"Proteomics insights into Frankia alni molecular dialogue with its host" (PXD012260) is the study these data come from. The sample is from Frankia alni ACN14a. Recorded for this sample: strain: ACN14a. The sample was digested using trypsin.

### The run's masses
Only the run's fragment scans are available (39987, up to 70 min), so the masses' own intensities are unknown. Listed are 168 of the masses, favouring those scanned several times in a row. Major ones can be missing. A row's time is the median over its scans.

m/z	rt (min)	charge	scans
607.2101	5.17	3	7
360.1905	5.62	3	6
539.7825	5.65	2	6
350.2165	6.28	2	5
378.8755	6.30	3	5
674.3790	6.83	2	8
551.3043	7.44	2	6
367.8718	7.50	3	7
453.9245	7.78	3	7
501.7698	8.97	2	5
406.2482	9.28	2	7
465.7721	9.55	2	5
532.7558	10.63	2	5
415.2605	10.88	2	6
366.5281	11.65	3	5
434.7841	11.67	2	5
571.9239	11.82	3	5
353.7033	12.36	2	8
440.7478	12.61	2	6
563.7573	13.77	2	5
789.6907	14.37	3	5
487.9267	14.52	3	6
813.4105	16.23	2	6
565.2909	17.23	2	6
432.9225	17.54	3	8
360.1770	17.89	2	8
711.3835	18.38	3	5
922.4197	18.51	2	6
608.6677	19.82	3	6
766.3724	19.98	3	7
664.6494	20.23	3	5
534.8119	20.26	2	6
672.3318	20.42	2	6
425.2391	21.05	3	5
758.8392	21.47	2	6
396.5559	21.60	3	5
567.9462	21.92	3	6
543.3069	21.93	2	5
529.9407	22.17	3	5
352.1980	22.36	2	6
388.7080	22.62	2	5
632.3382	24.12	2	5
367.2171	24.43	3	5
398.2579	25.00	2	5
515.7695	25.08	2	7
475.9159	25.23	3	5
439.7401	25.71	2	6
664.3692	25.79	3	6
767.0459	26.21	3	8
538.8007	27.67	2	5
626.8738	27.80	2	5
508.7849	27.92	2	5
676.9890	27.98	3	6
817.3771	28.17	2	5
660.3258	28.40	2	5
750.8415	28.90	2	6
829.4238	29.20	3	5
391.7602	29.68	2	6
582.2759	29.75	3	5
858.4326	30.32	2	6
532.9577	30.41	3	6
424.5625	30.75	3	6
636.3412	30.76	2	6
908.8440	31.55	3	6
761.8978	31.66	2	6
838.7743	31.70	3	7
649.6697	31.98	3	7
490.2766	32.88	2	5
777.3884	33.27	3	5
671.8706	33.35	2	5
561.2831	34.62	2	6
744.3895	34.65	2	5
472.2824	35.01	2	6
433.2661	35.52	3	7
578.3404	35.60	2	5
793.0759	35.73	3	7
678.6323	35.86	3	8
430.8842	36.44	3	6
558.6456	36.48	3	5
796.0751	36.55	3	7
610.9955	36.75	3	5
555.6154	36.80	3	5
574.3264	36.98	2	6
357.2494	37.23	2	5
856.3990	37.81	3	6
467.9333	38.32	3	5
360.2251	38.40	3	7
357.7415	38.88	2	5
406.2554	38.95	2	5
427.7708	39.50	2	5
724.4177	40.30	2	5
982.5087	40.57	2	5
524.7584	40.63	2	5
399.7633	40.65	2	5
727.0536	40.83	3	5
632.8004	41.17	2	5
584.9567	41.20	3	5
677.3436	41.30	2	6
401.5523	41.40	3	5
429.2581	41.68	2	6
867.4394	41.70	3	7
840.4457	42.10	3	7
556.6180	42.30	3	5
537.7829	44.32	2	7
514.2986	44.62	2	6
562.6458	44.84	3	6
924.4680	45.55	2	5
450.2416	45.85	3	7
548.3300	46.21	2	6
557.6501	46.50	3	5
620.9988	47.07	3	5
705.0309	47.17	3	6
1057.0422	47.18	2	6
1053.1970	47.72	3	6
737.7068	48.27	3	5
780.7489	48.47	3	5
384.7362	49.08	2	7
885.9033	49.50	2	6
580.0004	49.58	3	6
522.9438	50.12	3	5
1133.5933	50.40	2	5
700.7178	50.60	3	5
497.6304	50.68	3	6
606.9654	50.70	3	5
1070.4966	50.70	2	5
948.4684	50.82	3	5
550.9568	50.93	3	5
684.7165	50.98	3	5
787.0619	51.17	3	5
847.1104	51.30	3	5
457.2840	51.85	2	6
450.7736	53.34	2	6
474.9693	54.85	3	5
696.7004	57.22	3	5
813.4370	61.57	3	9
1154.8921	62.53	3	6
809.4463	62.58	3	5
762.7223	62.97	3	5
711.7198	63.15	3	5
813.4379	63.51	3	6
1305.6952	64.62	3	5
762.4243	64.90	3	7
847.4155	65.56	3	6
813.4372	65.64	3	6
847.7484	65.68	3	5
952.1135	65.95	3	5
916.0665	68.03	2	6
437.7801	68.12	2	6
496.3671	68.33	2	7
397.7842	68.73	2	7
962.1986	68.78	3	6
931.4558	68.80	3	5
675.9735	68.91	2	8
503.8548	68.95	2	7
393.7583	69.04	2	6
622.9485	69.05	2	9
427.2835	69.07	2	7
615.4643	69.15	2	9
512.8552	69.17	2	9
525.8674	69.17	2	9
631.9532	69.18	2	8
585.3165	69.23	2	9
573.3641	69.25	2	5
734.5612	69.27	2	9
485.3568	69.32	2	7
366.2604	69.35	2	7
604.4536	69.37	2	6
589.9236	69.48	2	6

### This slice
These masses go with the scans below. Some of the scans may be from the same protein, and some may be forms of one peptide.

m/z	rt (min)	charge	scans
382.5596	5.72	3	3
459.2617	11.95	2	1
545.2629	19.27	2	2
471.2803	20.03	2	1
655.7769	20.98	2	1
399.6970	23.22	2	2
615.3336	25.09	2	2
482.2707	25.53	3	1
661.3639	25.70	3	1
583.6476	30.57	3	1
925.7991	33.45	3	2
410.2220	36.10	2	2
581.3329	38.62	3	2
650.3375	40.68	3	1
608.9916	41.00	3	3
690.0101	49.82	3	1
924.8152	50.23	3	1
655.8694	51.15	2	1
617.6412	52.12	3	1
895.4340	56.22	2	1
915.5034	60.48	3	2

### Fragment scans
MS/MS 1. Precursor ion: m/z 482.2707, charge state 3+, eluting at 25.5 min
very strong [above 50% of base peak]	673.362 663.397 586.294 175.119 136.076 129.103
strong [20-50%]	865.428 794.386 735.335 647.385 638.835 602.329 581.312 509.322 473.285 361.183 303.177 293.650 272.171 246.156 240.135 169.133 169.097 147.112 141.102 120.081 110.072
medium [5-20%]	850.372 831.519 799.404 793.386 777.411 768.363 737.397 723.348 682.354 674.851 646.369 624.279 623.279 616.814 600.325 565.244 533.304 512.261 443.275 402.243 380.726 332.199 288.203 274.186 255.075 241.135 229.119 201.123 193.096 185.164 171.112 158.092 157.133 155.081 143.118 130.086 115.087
Putative peptide: LRAPAPGPVPADAGR
Posterior probability: 0.90
Protein: Short-chain-fatty-acid--CoA ligase (Acyl-CoA synthetase anaerobic) (fadK, Q0RL18)
Peaks accounted for:
158.09,y(1)-NH3
175.12,y(1)
240.14,APA internal
241.14,APA internal M+1
246.16,b(5)-H2O++
293.65,y(6)++
303.18,y(3)
332.20,b(7)++
380.73,b(8)++
509.32,b(5)
586.29,y(6)
646.37,b(7)-NH3
663.40,b(7)

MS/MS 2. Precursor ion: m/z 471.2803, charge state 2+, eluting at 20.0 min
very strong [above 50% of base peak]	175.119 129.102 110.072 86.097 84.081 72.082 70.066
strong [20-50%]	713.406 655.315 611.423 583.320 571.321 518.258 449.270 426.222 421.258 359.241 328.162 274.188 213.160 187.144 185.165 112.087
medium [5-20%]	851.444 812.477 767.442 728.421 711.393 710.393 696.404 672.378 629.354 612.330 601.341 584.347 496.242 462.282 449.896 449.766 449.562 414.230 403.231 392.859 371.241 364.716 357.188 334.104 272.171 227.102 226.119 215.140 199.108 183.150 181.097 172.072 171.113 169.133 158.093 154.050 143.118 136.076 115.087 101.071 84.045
Putative peptide: TLRPDLAR
Posterior probability: 0.99
Protein: non-specific serine/threonine protein kinase (FRAAL6755, Q0RB10)
Peaks accounted for:
70.07,imm. P
86.10,imm. L/I
112.09,imm. R-NH3
158.09,y(1)-NH3
175.12,y(1)
187.14,a(2)
215.14,b(2)
359.24,y(3)
371.24,b(3)
571.32,y(5)
583.32,b(5)
696.40,b(6)
710.39,y(6)-NH3
767.44,b(7)

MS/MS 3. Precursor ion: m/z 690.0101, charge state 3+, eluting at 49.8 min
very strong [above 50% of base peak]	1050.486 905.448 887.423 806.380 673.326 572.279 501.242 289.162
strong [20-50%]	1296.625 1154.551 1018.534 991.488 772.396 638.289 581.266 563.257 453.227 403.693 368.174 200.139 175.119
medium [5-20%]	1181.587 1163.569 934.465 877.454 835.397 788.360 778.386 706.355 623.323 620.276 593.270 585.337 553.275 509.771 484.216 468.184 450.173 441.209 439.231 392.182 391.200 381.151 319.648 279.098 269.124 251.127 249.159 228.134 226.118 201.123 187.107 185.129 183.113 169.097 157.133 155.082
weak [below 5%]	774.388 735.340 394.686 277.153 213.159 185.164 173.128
Putative peptide: HGDASIGPAVLYDVTAPDGGR
Posterior probability: 0.99
Protein: Adenosylcobinamide kinase (cobU, Q0RFG5)
Peaks accounted for:
155.08,GP internal
169.10,PA internal
173.13,SI-CO internal
175.12,y(1)
183.11,SI-H2O internal
185.16,VL-CO internal
201.12,SI internal
213.16,VL internal
226.12,GPA internal
249.16,LY-CO internal
251.13,y(5)++
277.15,LY internal
279.10,YD internal
289.16,y(3)
319.65,b(7)++
368.17,b(8)++
381.15,b(4)
392.18,LYD internal
394.69,b(9)-H2O++
403.69,b(9)++
450.17,b(5)-H2O
453.23,b(10)++
468.18,b(5)
484.22,y(5)-NH3
501.24,y(5)
509.77,b(11)++
553.28,a(6)
563.26,b(6)-H2O
572.28,y(6)
581.27,b(6)
620.28,b(7)-H2O
638.29,b(7)
673.33,y(7)
735.34,b(8)
772.40,y(8)
778.39,a(9)
806.38,b(9)
877.45,a(10)
887.42,y(9)
905.45,b(10)
1018.53,b(11)
1050.49,y(10)
1163.57,y(11)
1181.59,b(12)
1296.63,b(13)

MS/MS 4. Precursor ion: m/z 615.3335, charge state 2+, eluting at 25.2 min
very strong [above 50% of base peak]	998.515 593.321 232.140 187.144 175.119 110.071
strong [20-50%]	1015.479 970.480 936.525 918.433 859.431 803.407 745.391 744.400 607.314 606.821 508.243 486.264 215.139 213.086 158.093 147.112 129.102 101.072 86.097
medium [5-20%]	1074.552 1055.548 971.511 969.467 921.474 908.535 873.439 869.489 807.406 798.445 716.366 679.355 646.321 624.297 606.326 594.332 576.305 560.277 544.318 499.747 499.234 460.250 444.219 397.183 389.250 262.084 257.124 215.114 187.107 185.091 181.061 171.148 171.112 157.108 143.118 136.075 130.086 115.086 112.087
Putative peptide: TLRDALQAEGR
Posterior probability: 0.99
Protein: non-specific serine/threonine protein kinase (FRAAL6755, Q0RB10)
Peaks accounted for:
86.10,imm. L/I
101.07,imm. Q
112.09,imm. R-NH3
157.11,y(1)-H2O
158.09,y(1)-NH3
175.12,y(1)
187.14,a(2)
215.11,y(2)-NH3
215.14,b(2)
232.14,y(2)
486.26,b(4)
560.28,y(5)
606.33,p-H2O++
606.82,p-NH3++
744.40,y(7)
798.45,b(7)
859.43,y(8)
869.49,b(8)
998.52,b(9)
1055.55,b(10)
Apparently also in the isolation window: TLPDSGDQLQR (2+, m/z 615.31): y(4) 544.32, y(6) 716.37, y(8) 918.43, y(9) 1015.48

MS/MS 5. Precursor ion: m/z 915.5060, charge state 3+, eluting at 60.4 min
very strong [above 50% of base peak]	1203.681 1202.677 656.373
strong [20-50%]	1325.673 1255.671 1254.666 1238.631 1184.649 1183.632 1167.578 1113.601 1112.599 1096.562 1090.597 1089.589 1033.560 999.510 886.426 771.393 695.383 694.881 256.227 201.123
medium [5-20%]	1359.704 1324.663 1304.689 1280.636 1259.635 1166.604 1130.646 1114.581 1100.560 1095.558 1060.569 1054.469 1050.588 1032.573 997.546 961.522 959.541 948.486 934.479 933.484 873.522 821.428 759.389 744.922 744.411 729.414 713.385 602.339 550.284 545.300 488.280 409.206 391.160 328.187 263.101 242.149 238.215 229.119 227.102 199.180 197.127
Putative peptide: SPGPPLLVDGVGLWVAALLDDPAELAR with an M+3 precursor
Posterior probability: 0.90
Protein: Adenosylcobinamide kinase (cobU, Q0RFG5)
Peaks accounted for:
242.15,VAA internal
328.19,LVD internal
488.28,y(4)
656.37,y(6)
771.39,y(7)
886.43,y(8)
999.51,y(9)
1032.57,b(11)
1089.59,b(12)
1090.60,b(12) M+1
1095.56,y(10)-NH3
1096.56,y(10)-NH3 M+1
1112.60,y(10)
1113.60,y(10) M+1
1166.60,y(11)-NH3
1183.63,y(11)
1202.68,b(13)
1203.68,b(13) M+1
1254.67,y(12)
1255.67,y(12) M+1

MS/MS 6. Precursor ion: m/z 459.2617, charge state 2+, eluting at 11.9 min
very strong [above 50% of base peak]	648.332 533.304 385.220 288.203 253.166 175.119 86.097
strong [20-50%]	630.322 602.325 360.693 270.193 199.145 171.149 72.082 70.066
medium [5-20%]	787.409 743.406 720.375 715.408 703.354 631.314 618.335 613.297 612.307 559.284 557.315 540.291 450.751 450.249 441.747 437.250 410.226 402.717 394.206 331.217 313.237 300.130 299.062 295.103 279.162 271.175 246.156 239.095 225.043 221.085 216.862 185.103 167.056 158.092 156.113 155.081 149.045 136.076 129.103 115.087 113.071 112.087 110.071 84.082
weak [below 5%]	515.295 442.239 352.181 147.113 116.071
Putative peptide: RDLASSLR
Posterior probability: 0.45
Other contenders: RLDASSLR (0.25)
These differ by one swap of neighbours.
Protein: ATP-dependent RNA helicase (FRAAL2885, Q0RLS5), if the peptide is right
Peaks accounted for (top candidate):
86.10,imm. L/I
112.09,imm. R-NH3
158.09,y(1)-NH3
175.12,y(1)
270.19,y(2)-H2O
271.18,y(2)-NH3
288.20,y(2)
385.22,b(3)
450.75,p-NH3++
515.30,y(5)-H2O
533.30,y(5)
602.33,a(6)
612.31,b(6)-H2O
613.30,b(6)-NH3
630.32,b(6)
715.41,a(7)
743.41,b(7)

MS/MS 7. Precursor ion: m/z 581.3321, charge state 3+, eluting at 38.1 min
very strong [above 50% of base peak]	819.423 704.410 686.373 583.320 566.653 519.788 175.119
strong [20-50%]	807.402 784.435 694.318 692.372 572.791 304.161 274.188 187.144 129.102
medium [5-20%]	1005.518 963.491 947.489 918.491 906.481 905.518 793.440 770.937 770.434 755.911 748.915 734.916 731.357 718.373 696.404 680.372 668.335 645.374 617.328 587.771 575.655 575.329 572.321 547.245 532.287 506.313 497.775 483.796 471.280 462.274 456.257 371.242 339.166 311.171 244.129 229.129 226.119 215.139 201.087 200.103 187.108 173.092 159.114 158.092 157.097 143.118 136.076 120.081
Against scan 2, the neutral mass is about 800.43 Da heavier. Recurring here: scan 2's b(2), b(3), b(5), b(6) and y(1).
Putative peptide: TLRPDLARDPTFLAR
Posterior probability: 0.90
Protein: non-specific serine/threonine protein kinase (FRAAL6755, Q0RB10)
Peaks accounted for:
120.08,imm. F
158.09,y(1)-NH3
175.12,y(1)
187.14,a(2)
215.14,b(2)
229.13,y(2)-NH3
371.24,b(3)
456.26,DLAR internal
462.27,b(8)++
506.31,y(4)
519.79,b(9)++
575.33,p-H2O+++
575.66,p-NH3+++
583.32,b(5)
668.34,PDLARD internal
686.37,y(12)++
692.37,b(12)++
696.40,b(6)
704.41,y(6)
748.92,b(13)++
755.91,y(13)-NH3++
784.44,b(14)++
Apparently also in the isolation window: QAGVLFGADER (2+, m/z 581.80): b(2) 200.10, y(2) 304.16, y(5) 547.25, y(6) 694.32, y(7) 807.40, y(9) 963.49

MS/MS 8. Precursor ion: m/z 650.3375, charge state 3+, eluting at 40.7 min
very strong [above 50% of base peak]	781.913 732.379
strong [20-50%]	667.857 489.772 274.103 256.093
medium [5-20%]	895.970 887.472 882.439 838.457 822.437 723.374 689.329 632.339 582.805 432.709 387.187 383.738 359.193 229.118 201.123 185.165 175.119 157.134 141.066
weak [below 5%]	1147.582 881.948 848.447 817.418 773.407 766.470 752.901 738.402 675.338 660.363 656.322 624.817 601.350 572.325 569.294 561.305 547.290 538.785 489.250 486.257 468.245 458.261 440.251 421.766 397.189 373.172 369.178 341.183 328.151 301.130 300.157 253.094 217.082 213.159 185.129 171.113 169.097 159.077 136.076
Putative peptide: GTDLVEAVADRPGVHAWR
Posterior probability: 0.99
Protein: Peptidase E (FRAAL5155, Q0RFF0)
Peaks accounted for:
141.07,b(2)-H2O
159.08,b(2)
171.11,AV internal
175.12,y(1)
185.17,LV-CO internal
201.12,DL-CO internal
213.16,LV internal
217.08,TD internal
229.12,DL internal
256.09,b(3)-H2O
274.10,b(3)
300.16,VEA internal
359.19,a(4)
369.18,b(4)-H2O
387.19,b(4)
458.26,a(5)
468.25,b(5)-H2O
486.26,b(5)
489.77,y(8)++
547.29,y(9)++
569.29,y(4)
582.81,y(10)++
632.34,y(11)++
667.86,y(12)++
723.37,y(13)-H2O++
732.38,y(13)++
773.41,y(14)-NH3++
781.91,y(14)++
822.44,y(7)
838.46,y(15)++
895.97,y(16)++
1147.58,y(10)-NH3

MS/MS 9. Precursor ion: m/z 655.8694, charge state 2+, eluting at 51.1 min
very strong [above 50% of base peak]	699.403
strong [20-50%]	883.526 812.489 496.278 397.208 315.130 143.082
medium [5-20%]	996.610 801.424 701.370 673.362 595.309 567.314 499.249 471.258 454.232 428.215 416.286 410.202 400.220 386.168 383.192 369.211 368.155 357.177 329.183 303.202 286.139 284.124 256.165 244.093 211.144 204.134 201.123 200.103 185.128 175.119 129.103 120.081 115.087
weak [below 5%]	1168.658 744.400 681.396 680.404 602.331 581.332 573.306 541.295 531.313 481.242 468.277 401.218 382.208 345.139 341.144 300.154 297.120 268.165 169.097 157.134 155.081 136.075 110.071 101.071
Putative peptide: AAGDIAIPADLVGK
Posterior probability: 0.99
Protein: non-specific serine/threonine protein kinase (FRAAL6755, Q0RB10)
Peaks accounted for:
115.09,a(2)
129.10,y(1)-H2O
143.08,b(2)
157.13,IA-CO internal
169.10,PA internal
185.13,IA internal
200.10,b(3)
204.13,y(2)
211.14,IP internal
244.09,AGD internal
284.12,PAD internal
286.14,GDI internal
297.12,b(4)-H2O
300.15,DIA internal
303.20,y(3)
315.13,b(4)
357.18,AGDI internal
397.21,IPAD internal
400.22,a(5)
410.20,b(5)-H2O
416.29,y(4)
428.22,b(5)
471.26,a(6)
481.24,b(6)-H2O
496.28,PADLV internal
499.25,b(6)
531.31,y(5)
681.40,y(7)-H2O
699.40,y(7)
812.49,y(8)
883.53,y(9)
996.61,y(10)
1168.66,y(12)
Apparently also in the isolation window: PTEPAVITGADLGAAEQAVR (3+, m/z 656.01): y(1) 175.12, b(6) 595.31, y(6) 673.36, y(7) 744.40, y(8) 801.42

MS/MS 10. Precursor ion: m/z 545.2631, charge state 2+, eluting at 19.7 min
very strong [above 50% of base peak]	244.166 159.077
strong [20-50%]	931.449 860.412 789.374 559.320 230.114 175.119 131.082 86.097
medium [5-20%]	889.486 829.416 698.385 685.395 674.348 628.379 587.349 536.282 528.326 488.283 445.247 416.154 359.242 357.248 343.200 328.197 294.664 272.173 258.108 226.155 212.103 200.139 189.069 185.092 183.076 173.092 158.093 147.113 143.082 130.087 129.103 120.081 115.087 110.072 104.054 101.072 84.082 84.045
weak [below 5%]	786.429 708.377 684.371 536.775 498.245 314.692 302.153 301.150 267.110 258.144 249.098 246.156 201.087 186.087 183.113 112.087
Putative peptide: SAAADDAELAR
Posterior probability: 0.99
Protein: ATP-dependent RNA helicase (FRAAL2885, Q0RLS5)
Peaks accounted for:
84.05,imm. E-H2O
86.10,imm. L/I
112.09,imm. R-NH3
115.09,AA-CO internal
131.08,a(2)
143.08,AA internal
158.09,y(1)-NH3
159.08,b(2)
173.09,AE-CO internal
175.12,y(1)
183.08,AE-H2O internal
201.09,AE internal
212.10,b(3)-H2O
230.11,b(3)
246.16,y(2)
258.11,AAD internal
301.15,b(4)
359.24,y(3)
488.28,y(4)
559.32,y(5)
674.35,y(6)
789.37,y(7)
860.41,y(8)
931.45,y(9)

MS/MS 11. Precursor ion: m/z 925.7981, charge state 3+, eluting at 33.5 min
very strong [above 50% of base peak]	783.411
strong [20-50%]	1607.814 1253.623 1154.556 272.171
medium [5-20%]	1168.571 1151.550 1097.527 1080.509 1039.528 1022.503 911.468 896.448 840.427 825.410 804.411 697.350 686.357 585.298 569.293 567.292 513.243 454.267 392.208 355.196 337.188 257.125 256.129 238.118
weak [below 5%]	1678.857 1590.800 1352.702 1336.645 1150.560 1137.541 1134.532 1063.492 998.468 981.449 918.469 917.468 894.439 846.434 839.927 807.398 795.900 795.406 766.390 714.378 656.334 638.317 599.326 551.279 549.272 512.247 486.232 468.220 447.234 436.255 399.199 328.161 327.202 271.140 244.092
Putative peptide: AAQQSVANNNVAPGTVVDQQPSGGNVPR
Posterior probability: 0.99
Protein: non-specific serine/threonine protein kinase (FRAAL6755, Q0RB10)
Peaks accounted for:
238.12,PGT-H2O internal
244.09,DQ internal
256.13,PGT internal
257.13,QQ internal
271.14,b(3)
272.17,y(2)
328.16,AQQ internal
355.20,PGTV internal
392.21,y(8)++
399.20,b(4)
447.23,y(9)-H2O++
454.27,PGTVV internal
468.22,b(5)-H2O
486.23,b(5)
512.25,PSGGNV internal
567.29,b(6)-H2O
569.29,PGTVVD internal
585.30,b(6)
599.33,y(6)
656.33,b(7)
686.36,y(7)
766.39,y(8)-NH3
783.41,y(8)
795.41,y(16)-H2O++
795.90,y(16)-NH3++
804.41,y(16)++
839.93,y(17)++
840.43,y(17)++ M+1
894.44,y(9)-NH3
911.47,y(9)
998.47,b(10)
1022.50,y(10)-NH3
1039.53,y(10)
1080.51,b(11)-NH3
1097.53,b(11)
1150.56,b(12)-H2O
1151.55,b(12)-NH3
1154.56,y(11)
1168.57,b(12)
1253.62,y(12)
1352.70,y(13)
1590.80,y(16)-NH3
1607.81,y(16)
1678.86,y(17)

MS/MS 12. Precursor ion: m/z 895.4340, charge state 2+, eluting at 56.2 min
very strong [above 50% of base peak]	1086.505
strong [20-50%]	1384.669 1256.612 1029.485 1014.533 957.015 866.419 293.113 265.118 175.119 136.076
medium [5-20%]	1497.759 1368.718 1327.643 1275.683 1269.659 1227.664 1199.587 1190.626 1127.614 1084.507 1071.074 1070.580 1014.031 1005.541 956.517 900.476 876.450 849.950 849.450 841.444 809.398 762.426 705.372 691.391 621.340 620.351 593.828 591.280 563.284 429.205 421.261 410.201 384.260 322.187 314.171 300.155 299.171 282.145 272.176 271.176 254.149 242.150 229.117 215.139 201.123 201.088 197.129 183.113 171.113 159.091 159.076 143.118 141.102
Putative peptide: YELGAGIGYGGMAEVFR
Posterior probability: 0.99
Protein: non-specific serine/threonine protein kinase (FRAAL6755, Q0RB10)
Peaks accounted for:
136.08,imm. Y
143.12,LG-CO internal
171.11,LG internal
175.12,y(1)
201.09,AE internal
201.12,EV-CO internal
229.12,EV internal
242.15,LGA internal
265.12,a(2)
282.15,ELG-H2O internal
293.11,b(2)
299.17,LGAG internal
300.16,ELG internal
322.19,y(2)
421.26,y(3)
563.28,a(6)
591.28,b(6)
621.34,y(5)
809.40,y(7)
866.42,y(8)
1029.49,y(9)
1086.51,y(10)
1199.59,y(11)
1256.61,y(12)
1327.64,y(13)
1384.67,y(14)
1497.76,y(15)

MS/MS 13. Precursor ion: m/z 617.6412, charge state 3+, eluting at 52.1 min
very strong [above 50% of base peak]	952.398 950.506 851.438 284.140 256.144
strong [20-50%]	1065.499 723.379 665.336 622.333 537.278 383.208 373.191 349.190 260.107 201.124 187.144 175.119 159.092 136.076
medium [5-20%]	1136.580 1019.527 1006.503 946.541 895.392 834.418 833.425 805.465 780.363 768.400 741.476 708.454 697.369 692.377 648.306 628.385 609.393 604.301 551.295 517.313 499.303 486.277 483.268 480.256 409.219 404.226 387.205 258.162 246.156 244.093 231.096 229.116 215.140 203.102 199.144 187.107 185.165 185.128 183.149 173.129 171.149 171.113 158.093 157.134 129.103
Putative peptide: VC[Carbamidomethyl]LLQTALGDDQGAYAR
Posterior probability: 0.99
Protein: Peptidase E (FRAAL5155, Q0RFF0)
Peaks accounted for:
136.08,imm. Y
158.09,y(1)-NH3
175.12,y(1)
246.16,y(2)
260.11,b(2)
373.19,b(3)
387.21,C[Carbamidomethyl]LL internal
409.22,y(3)
480.26,y(4)
486.28,b(4)
537.28,y(5)
648.31,y(6)-NH3
665.34,y(6)
697.37,b(6)-H2O
768.40,b(7)-H2O
780.36,y(7)
895.39,y(8)
1065.50,y(10)

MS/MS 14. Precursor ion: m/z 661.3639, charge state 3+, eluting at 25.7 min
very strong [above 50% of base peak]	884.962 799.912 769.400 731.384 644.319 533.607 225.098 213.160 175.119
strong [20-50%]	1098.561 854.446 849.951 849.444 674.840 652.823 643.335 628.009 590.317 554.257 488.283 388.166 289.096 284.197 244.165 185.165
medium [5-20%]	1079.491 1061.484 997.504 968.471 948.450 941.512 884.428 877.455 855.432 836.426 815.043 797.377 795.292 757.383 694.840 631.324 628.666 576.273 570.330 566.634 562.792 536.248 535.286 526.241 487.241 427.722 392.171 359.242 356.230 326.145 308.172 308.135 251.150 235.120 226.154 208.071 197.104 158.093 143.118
Putative peptide: VLAVHLSHRNPPGDELAR with an M+1 precursor
Posterior probability: 0.99
Protein: Adenosylcobinamide kinase (cobU, Q0RFG5)
Peaks accounted for:
158.09,y(1)-NH3
175.12,y(1)
185.17,a(2)
197.10,SH-CO internal
213.16,b(2)
225.10,SH internal
251.15,HL internal
284.20,b(3)
308.17,AVH internal
359.24,y(3)
427.72,y(8)++
488.28,y(4)
562.79,y(10)++
566.63,y(15)+++
628.01,y(17)+++
631.32,y(11)++
674.84,y(12)++
731.38,y(13)++
757.38,y(7)
799.91,y(14)++
836.43,y(8)-H2O
849.44,y(15)++
849.95,y(15)++ M+1
884.96,y(16)++
941.51,y(17)++
968.47,y(9)

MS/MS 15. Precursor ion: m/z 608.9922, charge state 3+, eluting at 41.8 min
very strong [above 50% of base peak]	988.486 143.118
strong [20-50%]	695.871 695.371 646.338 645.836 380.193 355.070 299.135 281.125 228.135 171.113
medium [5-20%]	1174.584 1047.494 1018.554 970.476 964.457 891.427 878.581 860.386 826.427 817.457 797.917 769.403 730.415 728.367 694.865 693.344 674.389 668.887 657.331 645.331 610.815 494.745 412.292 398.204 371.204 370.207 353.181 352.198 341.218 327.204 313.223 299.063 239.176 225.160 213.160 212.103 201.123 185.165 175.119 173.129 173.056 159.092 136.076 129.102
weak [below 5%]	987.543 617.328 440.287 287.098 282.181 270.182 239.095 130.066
Putative peptide: GLGLVPNSVPYANATSHK
Posterior probability: 0.99
Protein: non-specific serine/threonine protein kinase (FRAAL6755, Q0RB10)
Peaks accounted for:
129.10,y(1)-H2O
136.08,imm. Y
143.12,a(2)
171.11,b(2)
228.14,b(3)
270.18,GLV internal
281.13,PNS-H2O internal
299.14,PNS internal
313.22,a(4)
341.22,b(4)
371.20,y(3)
398.20,VPNS internal
412.29,a(5)
440.29,b(5)
494.75,y(9)++
657.33,y(6)
693.34,y(13)++
728.37,y(7)
891.43,y(8)
970.48,y(9)-H2O
988.49,y(9)
1174.58,y(11)

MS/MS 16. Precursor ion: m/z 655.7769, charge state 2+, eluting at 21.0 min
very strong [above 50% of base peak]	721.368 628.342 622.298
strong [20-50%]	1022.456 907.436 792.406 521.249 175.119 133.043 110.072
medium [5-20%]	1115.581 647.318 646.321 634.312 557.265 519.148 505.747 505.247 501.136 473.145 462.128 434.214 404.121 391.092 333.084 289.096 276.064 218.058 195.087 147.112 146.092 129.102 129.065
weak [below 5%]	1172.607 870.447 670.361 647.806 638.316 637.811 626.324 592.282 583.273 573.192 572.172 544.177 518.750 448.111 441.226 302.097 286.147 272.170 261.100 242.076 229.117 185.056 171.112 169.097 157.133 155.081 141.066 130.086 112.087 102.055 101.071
Putative peptide: AGC[Carbamidomethyl]DDAVTSC[Carbamidomethyl]VR
Posterior probability: 0.99
Protein: ATP-dependent RNA helicase (FRAAL2885, Q0RLS5)
Peaks accounted for:
101.07,a(2)
112.09,imm. R-NH3
129.07,b(2)
133.04,imm. C(cam)
171.11,AV internal
175.12,y(1)
218.06,GC[Carbamidomethyl] internal
261.10,a(3)
276.06,C[Carbamidomethyl]D internal
289.10,b(3)
302.10,DDA internal
333.08,GC[Carbamidomethyl]D internal
391.09,C[Carbamidomethyl]DD internal
404.12,b(4)
434.21,y(3)
448.11,GC[Carbamidomethyl]DD internal
462.13,C[Carbamidomethyl]DDA internal
501.14,b(5)-H2O
519.15,b(5)
521.25,y(4)
572.17,b(6)-H2O
622.30,y(5)
721.37,y(6)
792.41,y(7)
907.44,y(8)
1022.46,y(9)

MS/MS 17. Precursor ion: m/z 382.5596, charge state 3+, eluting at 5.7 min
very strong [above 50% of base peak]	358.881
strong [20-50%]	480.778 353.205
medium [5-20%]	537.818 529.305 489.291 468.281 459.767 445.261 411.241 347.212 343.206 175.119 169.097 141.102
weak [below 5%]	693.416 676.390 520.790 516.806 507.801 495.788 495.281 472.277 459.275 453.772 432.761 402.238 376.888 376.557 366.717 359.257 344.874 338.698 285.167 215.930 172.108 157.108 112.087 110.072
Putative peptide: RGARLAGAFAR
Posterior probability: 0.35
Protein: Short-chain-fatty-acid--CoA ligase (Acyl-CoA synthetase anaerobic) (fadK, Q0RL18), if the peptide is right
Peaks accounted for:
112.09,imm. R-NH3
157.11,y(1)-H2O
175.12,y(1)
285.17,b(3)
353.21,y(7)++
376.56,p-H2O+++
376.89,p-NH3+++
495.28,y(10)++

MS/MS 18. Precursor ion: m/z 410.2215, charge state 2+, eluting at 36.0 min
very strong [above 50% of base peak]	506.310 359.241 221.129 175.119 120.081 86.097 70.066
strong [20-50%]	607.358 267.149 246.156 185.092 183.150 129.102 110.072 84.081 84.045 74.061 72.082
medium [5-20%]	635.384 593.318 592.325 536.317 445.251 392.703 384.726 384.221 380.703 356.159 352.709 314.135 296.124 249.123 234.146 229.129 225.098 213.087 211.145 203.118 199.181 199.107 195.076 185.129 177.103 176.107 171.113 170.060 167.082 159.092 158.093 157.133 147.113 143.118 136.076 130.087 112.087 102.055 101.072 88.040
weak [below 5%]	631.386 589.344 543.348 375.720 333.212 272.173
Putative peptide: DPTFLAR
Posterior probability: 0.99
Protein: non-specific serine/threonine protein kinase (FRAAL6755, Q0RB10)
Peaks accounted for:
70.07,imm. P
74.06,imm. T
86.10,imm. L/I
88.04,a(1)
112.09,imm. R-NH3
120.08,imm. F
157.13,LA-CO internal
158.09,y(1)-NH3
171.11,PT-CO internal
175.12,y(1)
185.09,a(2)
185.13,LA internal
195.08,b(2)-H2O
199.11,PT internal
213.09,b(2)
221.13,TF-CO internal
229.13,y(2)-NH3
246.16,y(2)
249.12,TF internal
296.12,b(3)-H2O
314.14,b(3)
352.71,y(6)++
359.24,y(3)
506.31,y(4)
589.34,y(5)-H2O
607.36,y(5)

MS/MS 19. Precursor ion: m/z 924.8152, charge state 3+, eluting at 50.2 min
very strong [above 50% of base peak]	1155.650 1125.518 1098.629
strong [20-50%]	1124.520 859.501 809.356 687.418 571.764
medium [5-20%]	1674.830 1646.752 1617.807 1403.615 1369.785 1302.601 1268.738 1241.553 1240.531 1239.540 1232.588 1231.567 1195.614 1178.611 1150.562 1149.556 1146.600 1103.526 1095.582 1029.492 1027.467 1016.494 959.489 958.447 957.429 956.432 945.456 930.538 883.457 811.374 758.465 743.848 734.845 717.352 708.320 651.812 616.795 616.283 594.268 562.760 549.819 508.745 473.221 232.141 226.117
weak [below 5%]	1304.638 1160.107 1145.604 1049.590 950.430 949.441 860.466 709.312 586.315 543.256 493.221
Putative peptide: RVQAMMGGGGASGAATTLGPAATAGTALLGR
Posterior probability: 0.99
Protein: non-specific serine/threonine protein kinase (FRAAL6755, Q0RB10)
Peaks accounted for:
232.14,y(2)
473.22,b(10)++
508.75,b(11)++
543.26,b(12)-H2O++
549.82,y(12)++
571.76,b(13)-H2O++
586.32,b(5)
616.28,b(14)++
651.81,b(15)++
687.42,y(7)
717.35,b(6)
743.85,b(17)-H2O++
758.47,y(8)
859.50,y(9)
930.54,y(10)
945.46,b(10)
1016.49,b(11)
1098.63,y(12)
1103.53,b(12)
1149.56,b(27)-NH3++
1150.56,y(27)-H2O++
1155.65,y(13)
1231.57,b(14)
1268.74,y(14)
1302.60,b(15)
1369.79,y(15)
1617.81,b(18)
1674.83,b(19)

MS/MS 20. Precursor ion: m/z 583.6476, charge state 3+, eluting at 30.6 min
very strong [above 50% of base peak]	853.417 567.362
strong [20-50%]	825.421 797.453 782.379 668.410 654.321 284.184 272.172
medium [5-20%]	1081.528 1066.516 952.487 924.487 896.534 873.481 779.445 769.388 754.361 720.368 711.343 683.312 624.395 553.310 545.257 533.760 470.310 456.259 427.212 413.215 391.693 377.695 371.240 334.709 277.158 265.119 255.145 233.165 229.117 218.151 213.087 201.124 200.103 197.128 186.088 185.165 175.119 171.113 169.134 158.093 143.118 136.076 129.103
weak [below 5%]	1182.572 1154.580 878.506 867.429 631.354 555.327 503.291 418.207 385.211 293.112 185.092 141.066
Putative peptide: VERGPDGAAVETPVVPR
Posterior probability: 0.99
Protein: Peptidase E (FRAAL5155, Q0RFF0)
Peaks accounted for:
143.12,AV-CO internal
158.09,y(1)-NH3
169.13,PV-CO internal
171.11,AV internal
175.12,y(1)
185.09,PD-CO internal
197.13,PV internal
200.10,GAA internal
201.12,a(2)
213.09,PD internal
229.12,b(2)
255.15,y(2)-NH3
272.17,y(2)
284.18,y(5)++
334.71,y(6)++
371.24,y(3)
391.69,b(8)++
418.21,b(9)-H2O++
427.21,b(9)++
470.31,y(4)
567.36,y(5)
654.32,b(6)
668.41,y(6)
711.34,b(7)
779.45,y(7)-H2O
782.38,b(8)
797.45,y(7)
825.42,a(9)
853.42,b(9)
878.51,y(8)-H2O
924.49,a(10)
952.49,b(10)
1081.53,b(11)
1154.58,a(12)
1182.57,b(12)

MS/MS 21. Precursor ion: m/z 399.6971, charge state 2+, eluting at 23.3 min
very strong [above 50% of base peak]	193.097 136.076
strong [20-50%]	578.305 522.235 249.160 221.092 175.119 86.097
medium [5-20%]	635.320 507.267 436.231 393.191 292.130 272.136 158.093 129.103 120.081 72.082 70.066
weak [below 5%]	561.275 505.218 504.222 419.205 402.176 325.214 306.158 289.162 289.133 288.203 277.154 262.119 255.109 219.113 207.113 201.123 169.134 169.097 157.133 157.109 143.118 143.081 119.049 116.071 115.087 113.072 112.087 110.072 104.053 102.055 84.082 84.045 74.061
Putative peptide: GYAAFNR
Posterior probability: 0.99
Protein: Peptidase E (FRAAL5155, Q0RFF0)
Peaks accounted for:
112.09,imm. R-NH3
115.09,AA-CO internal
120.08,imm. F
136.08,imm. Y
143.08,AA internal
157.11,y(1)-H2O
158.09,y(1)-NH3
175.12,y(1)
193.10,a(2)
219.11,AF internal
221.09,b(2)
262.12,FN internal
272.14,y(2)-NH3
289.16,y(2)
292.13,b(3)
419.21,y(3)-NH3
436.23,y(3)
507.27,y(4)
561.28,y(5)-NH3
578.31,y(5)

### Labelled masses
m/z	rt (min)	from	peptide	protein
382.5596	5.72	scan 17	RGARLAGAFAR (only a guess)	fadK, if the peptide is right
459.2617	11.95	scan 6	RDLASSLR (only a guess)	ATP-dependent RNA helicase (Q0RLS5), if the peptide is right
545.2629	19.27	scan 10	SAAADDAELAR	ATP-dependent RNA helicase (Q0RLS5)
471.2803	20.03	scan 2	TLRPDLAR	non-specific serine/threonine protein kinase (Q0RB10)
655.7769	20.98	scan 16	AGC[Carbamidomethyl]DDAVTSC[Carbamidomethyl]VR	ATP-dependent RNA helicase (Q0RLS5)
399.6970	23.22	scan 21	GYAAFNR	Peptidase E (Q0RFF0)
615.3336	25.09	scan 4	TLRDALQAEGR	non-specific serine/threonine protein kinase (Q0RB10)
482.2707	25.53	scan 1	LRAPAPGPVPADAGR	fadK
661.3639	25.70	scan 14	VLAVHLSHRNPPGDELAR with an M+1 precursor	cobU
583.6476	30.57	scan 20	VERGPDGAAVETPVVPR	Peptidase E (Q0RFF0)
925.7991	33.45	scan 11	AAQQSVANNNVAPGTVVDQQPSGGNVPR	non-specific serine/threonine protein kinase (Q0RB10)
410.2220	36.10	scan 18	DPTFLAR	non-specific serine/threonine protein kinase (Q0RB10)
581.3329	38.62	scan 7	TLRPDLARDPTFLAR	non-specific serine/threonine protein kinase (Q0RB10)
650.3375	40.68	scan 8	GTDLVEAVADRPGVHAWR	Peptidase E (Q0RFF0)
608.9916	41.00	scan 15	GLGLVPNSVPYANATSHK	non-specific serine/threonine protein kinase (Q0RB10)
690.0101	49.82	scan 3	HGDASIGPAVLYDVTAPDGGR	cobU
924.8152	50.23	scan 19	RVQAMMGGGGASGAATTLGPAATAGTALLGR	non-specific serine/threonine protein kinase (Q0RB10)
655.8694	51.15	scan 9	AAGDIAIPADLVGK	non-specific serine/threonine protein kinase (Q0RB10)
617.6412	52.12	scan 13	VC[Carbamidomethyl]LLQTALGDDQGAYAR	Peptidase E (Q0RFF0)
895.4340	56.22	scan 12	YELGAGIGYGGMAEVFR	non-specific serine/threonine protein kinase (Q0RB10)
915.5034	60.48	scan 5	SPGPPLLVDGVGLWVAALLDDPAELAR with an M+3 precursor	cobU

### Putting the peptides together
- Scans 2, 4, 7, 9, 11, 12, 15, 18 and 19: 9 peptides of non-specific serine/threonine protein kinase (FRAAL6755, Q0RB10). These scans cover residues 21-37, 51-65, 109-119, 291-321, 484-497, 508-525 and 579-606 of its 701 residues.
- Scans 3, 5 and 14: 3 peptides of Adenosylcobinamide kinase (cobU, Q0RFG5). These scans cover residues 175-195, 262-279 and 387-413 of its 483 residues.
- Scans 8, 13, 20 and 21: 4 peptides of Peptidase E (FRAAL5155, Q0RFF0). These scans cover residues 145-168 and 308-342 of its 354 residues.
- Scans 10 and 16: 2 peptides of ATP-dependent RNA helicase (FRAAL2885, Q0RLS5). These scans cover residues 393-404 and 762-772 of its 1011 residues. Scan 6 may belong here too.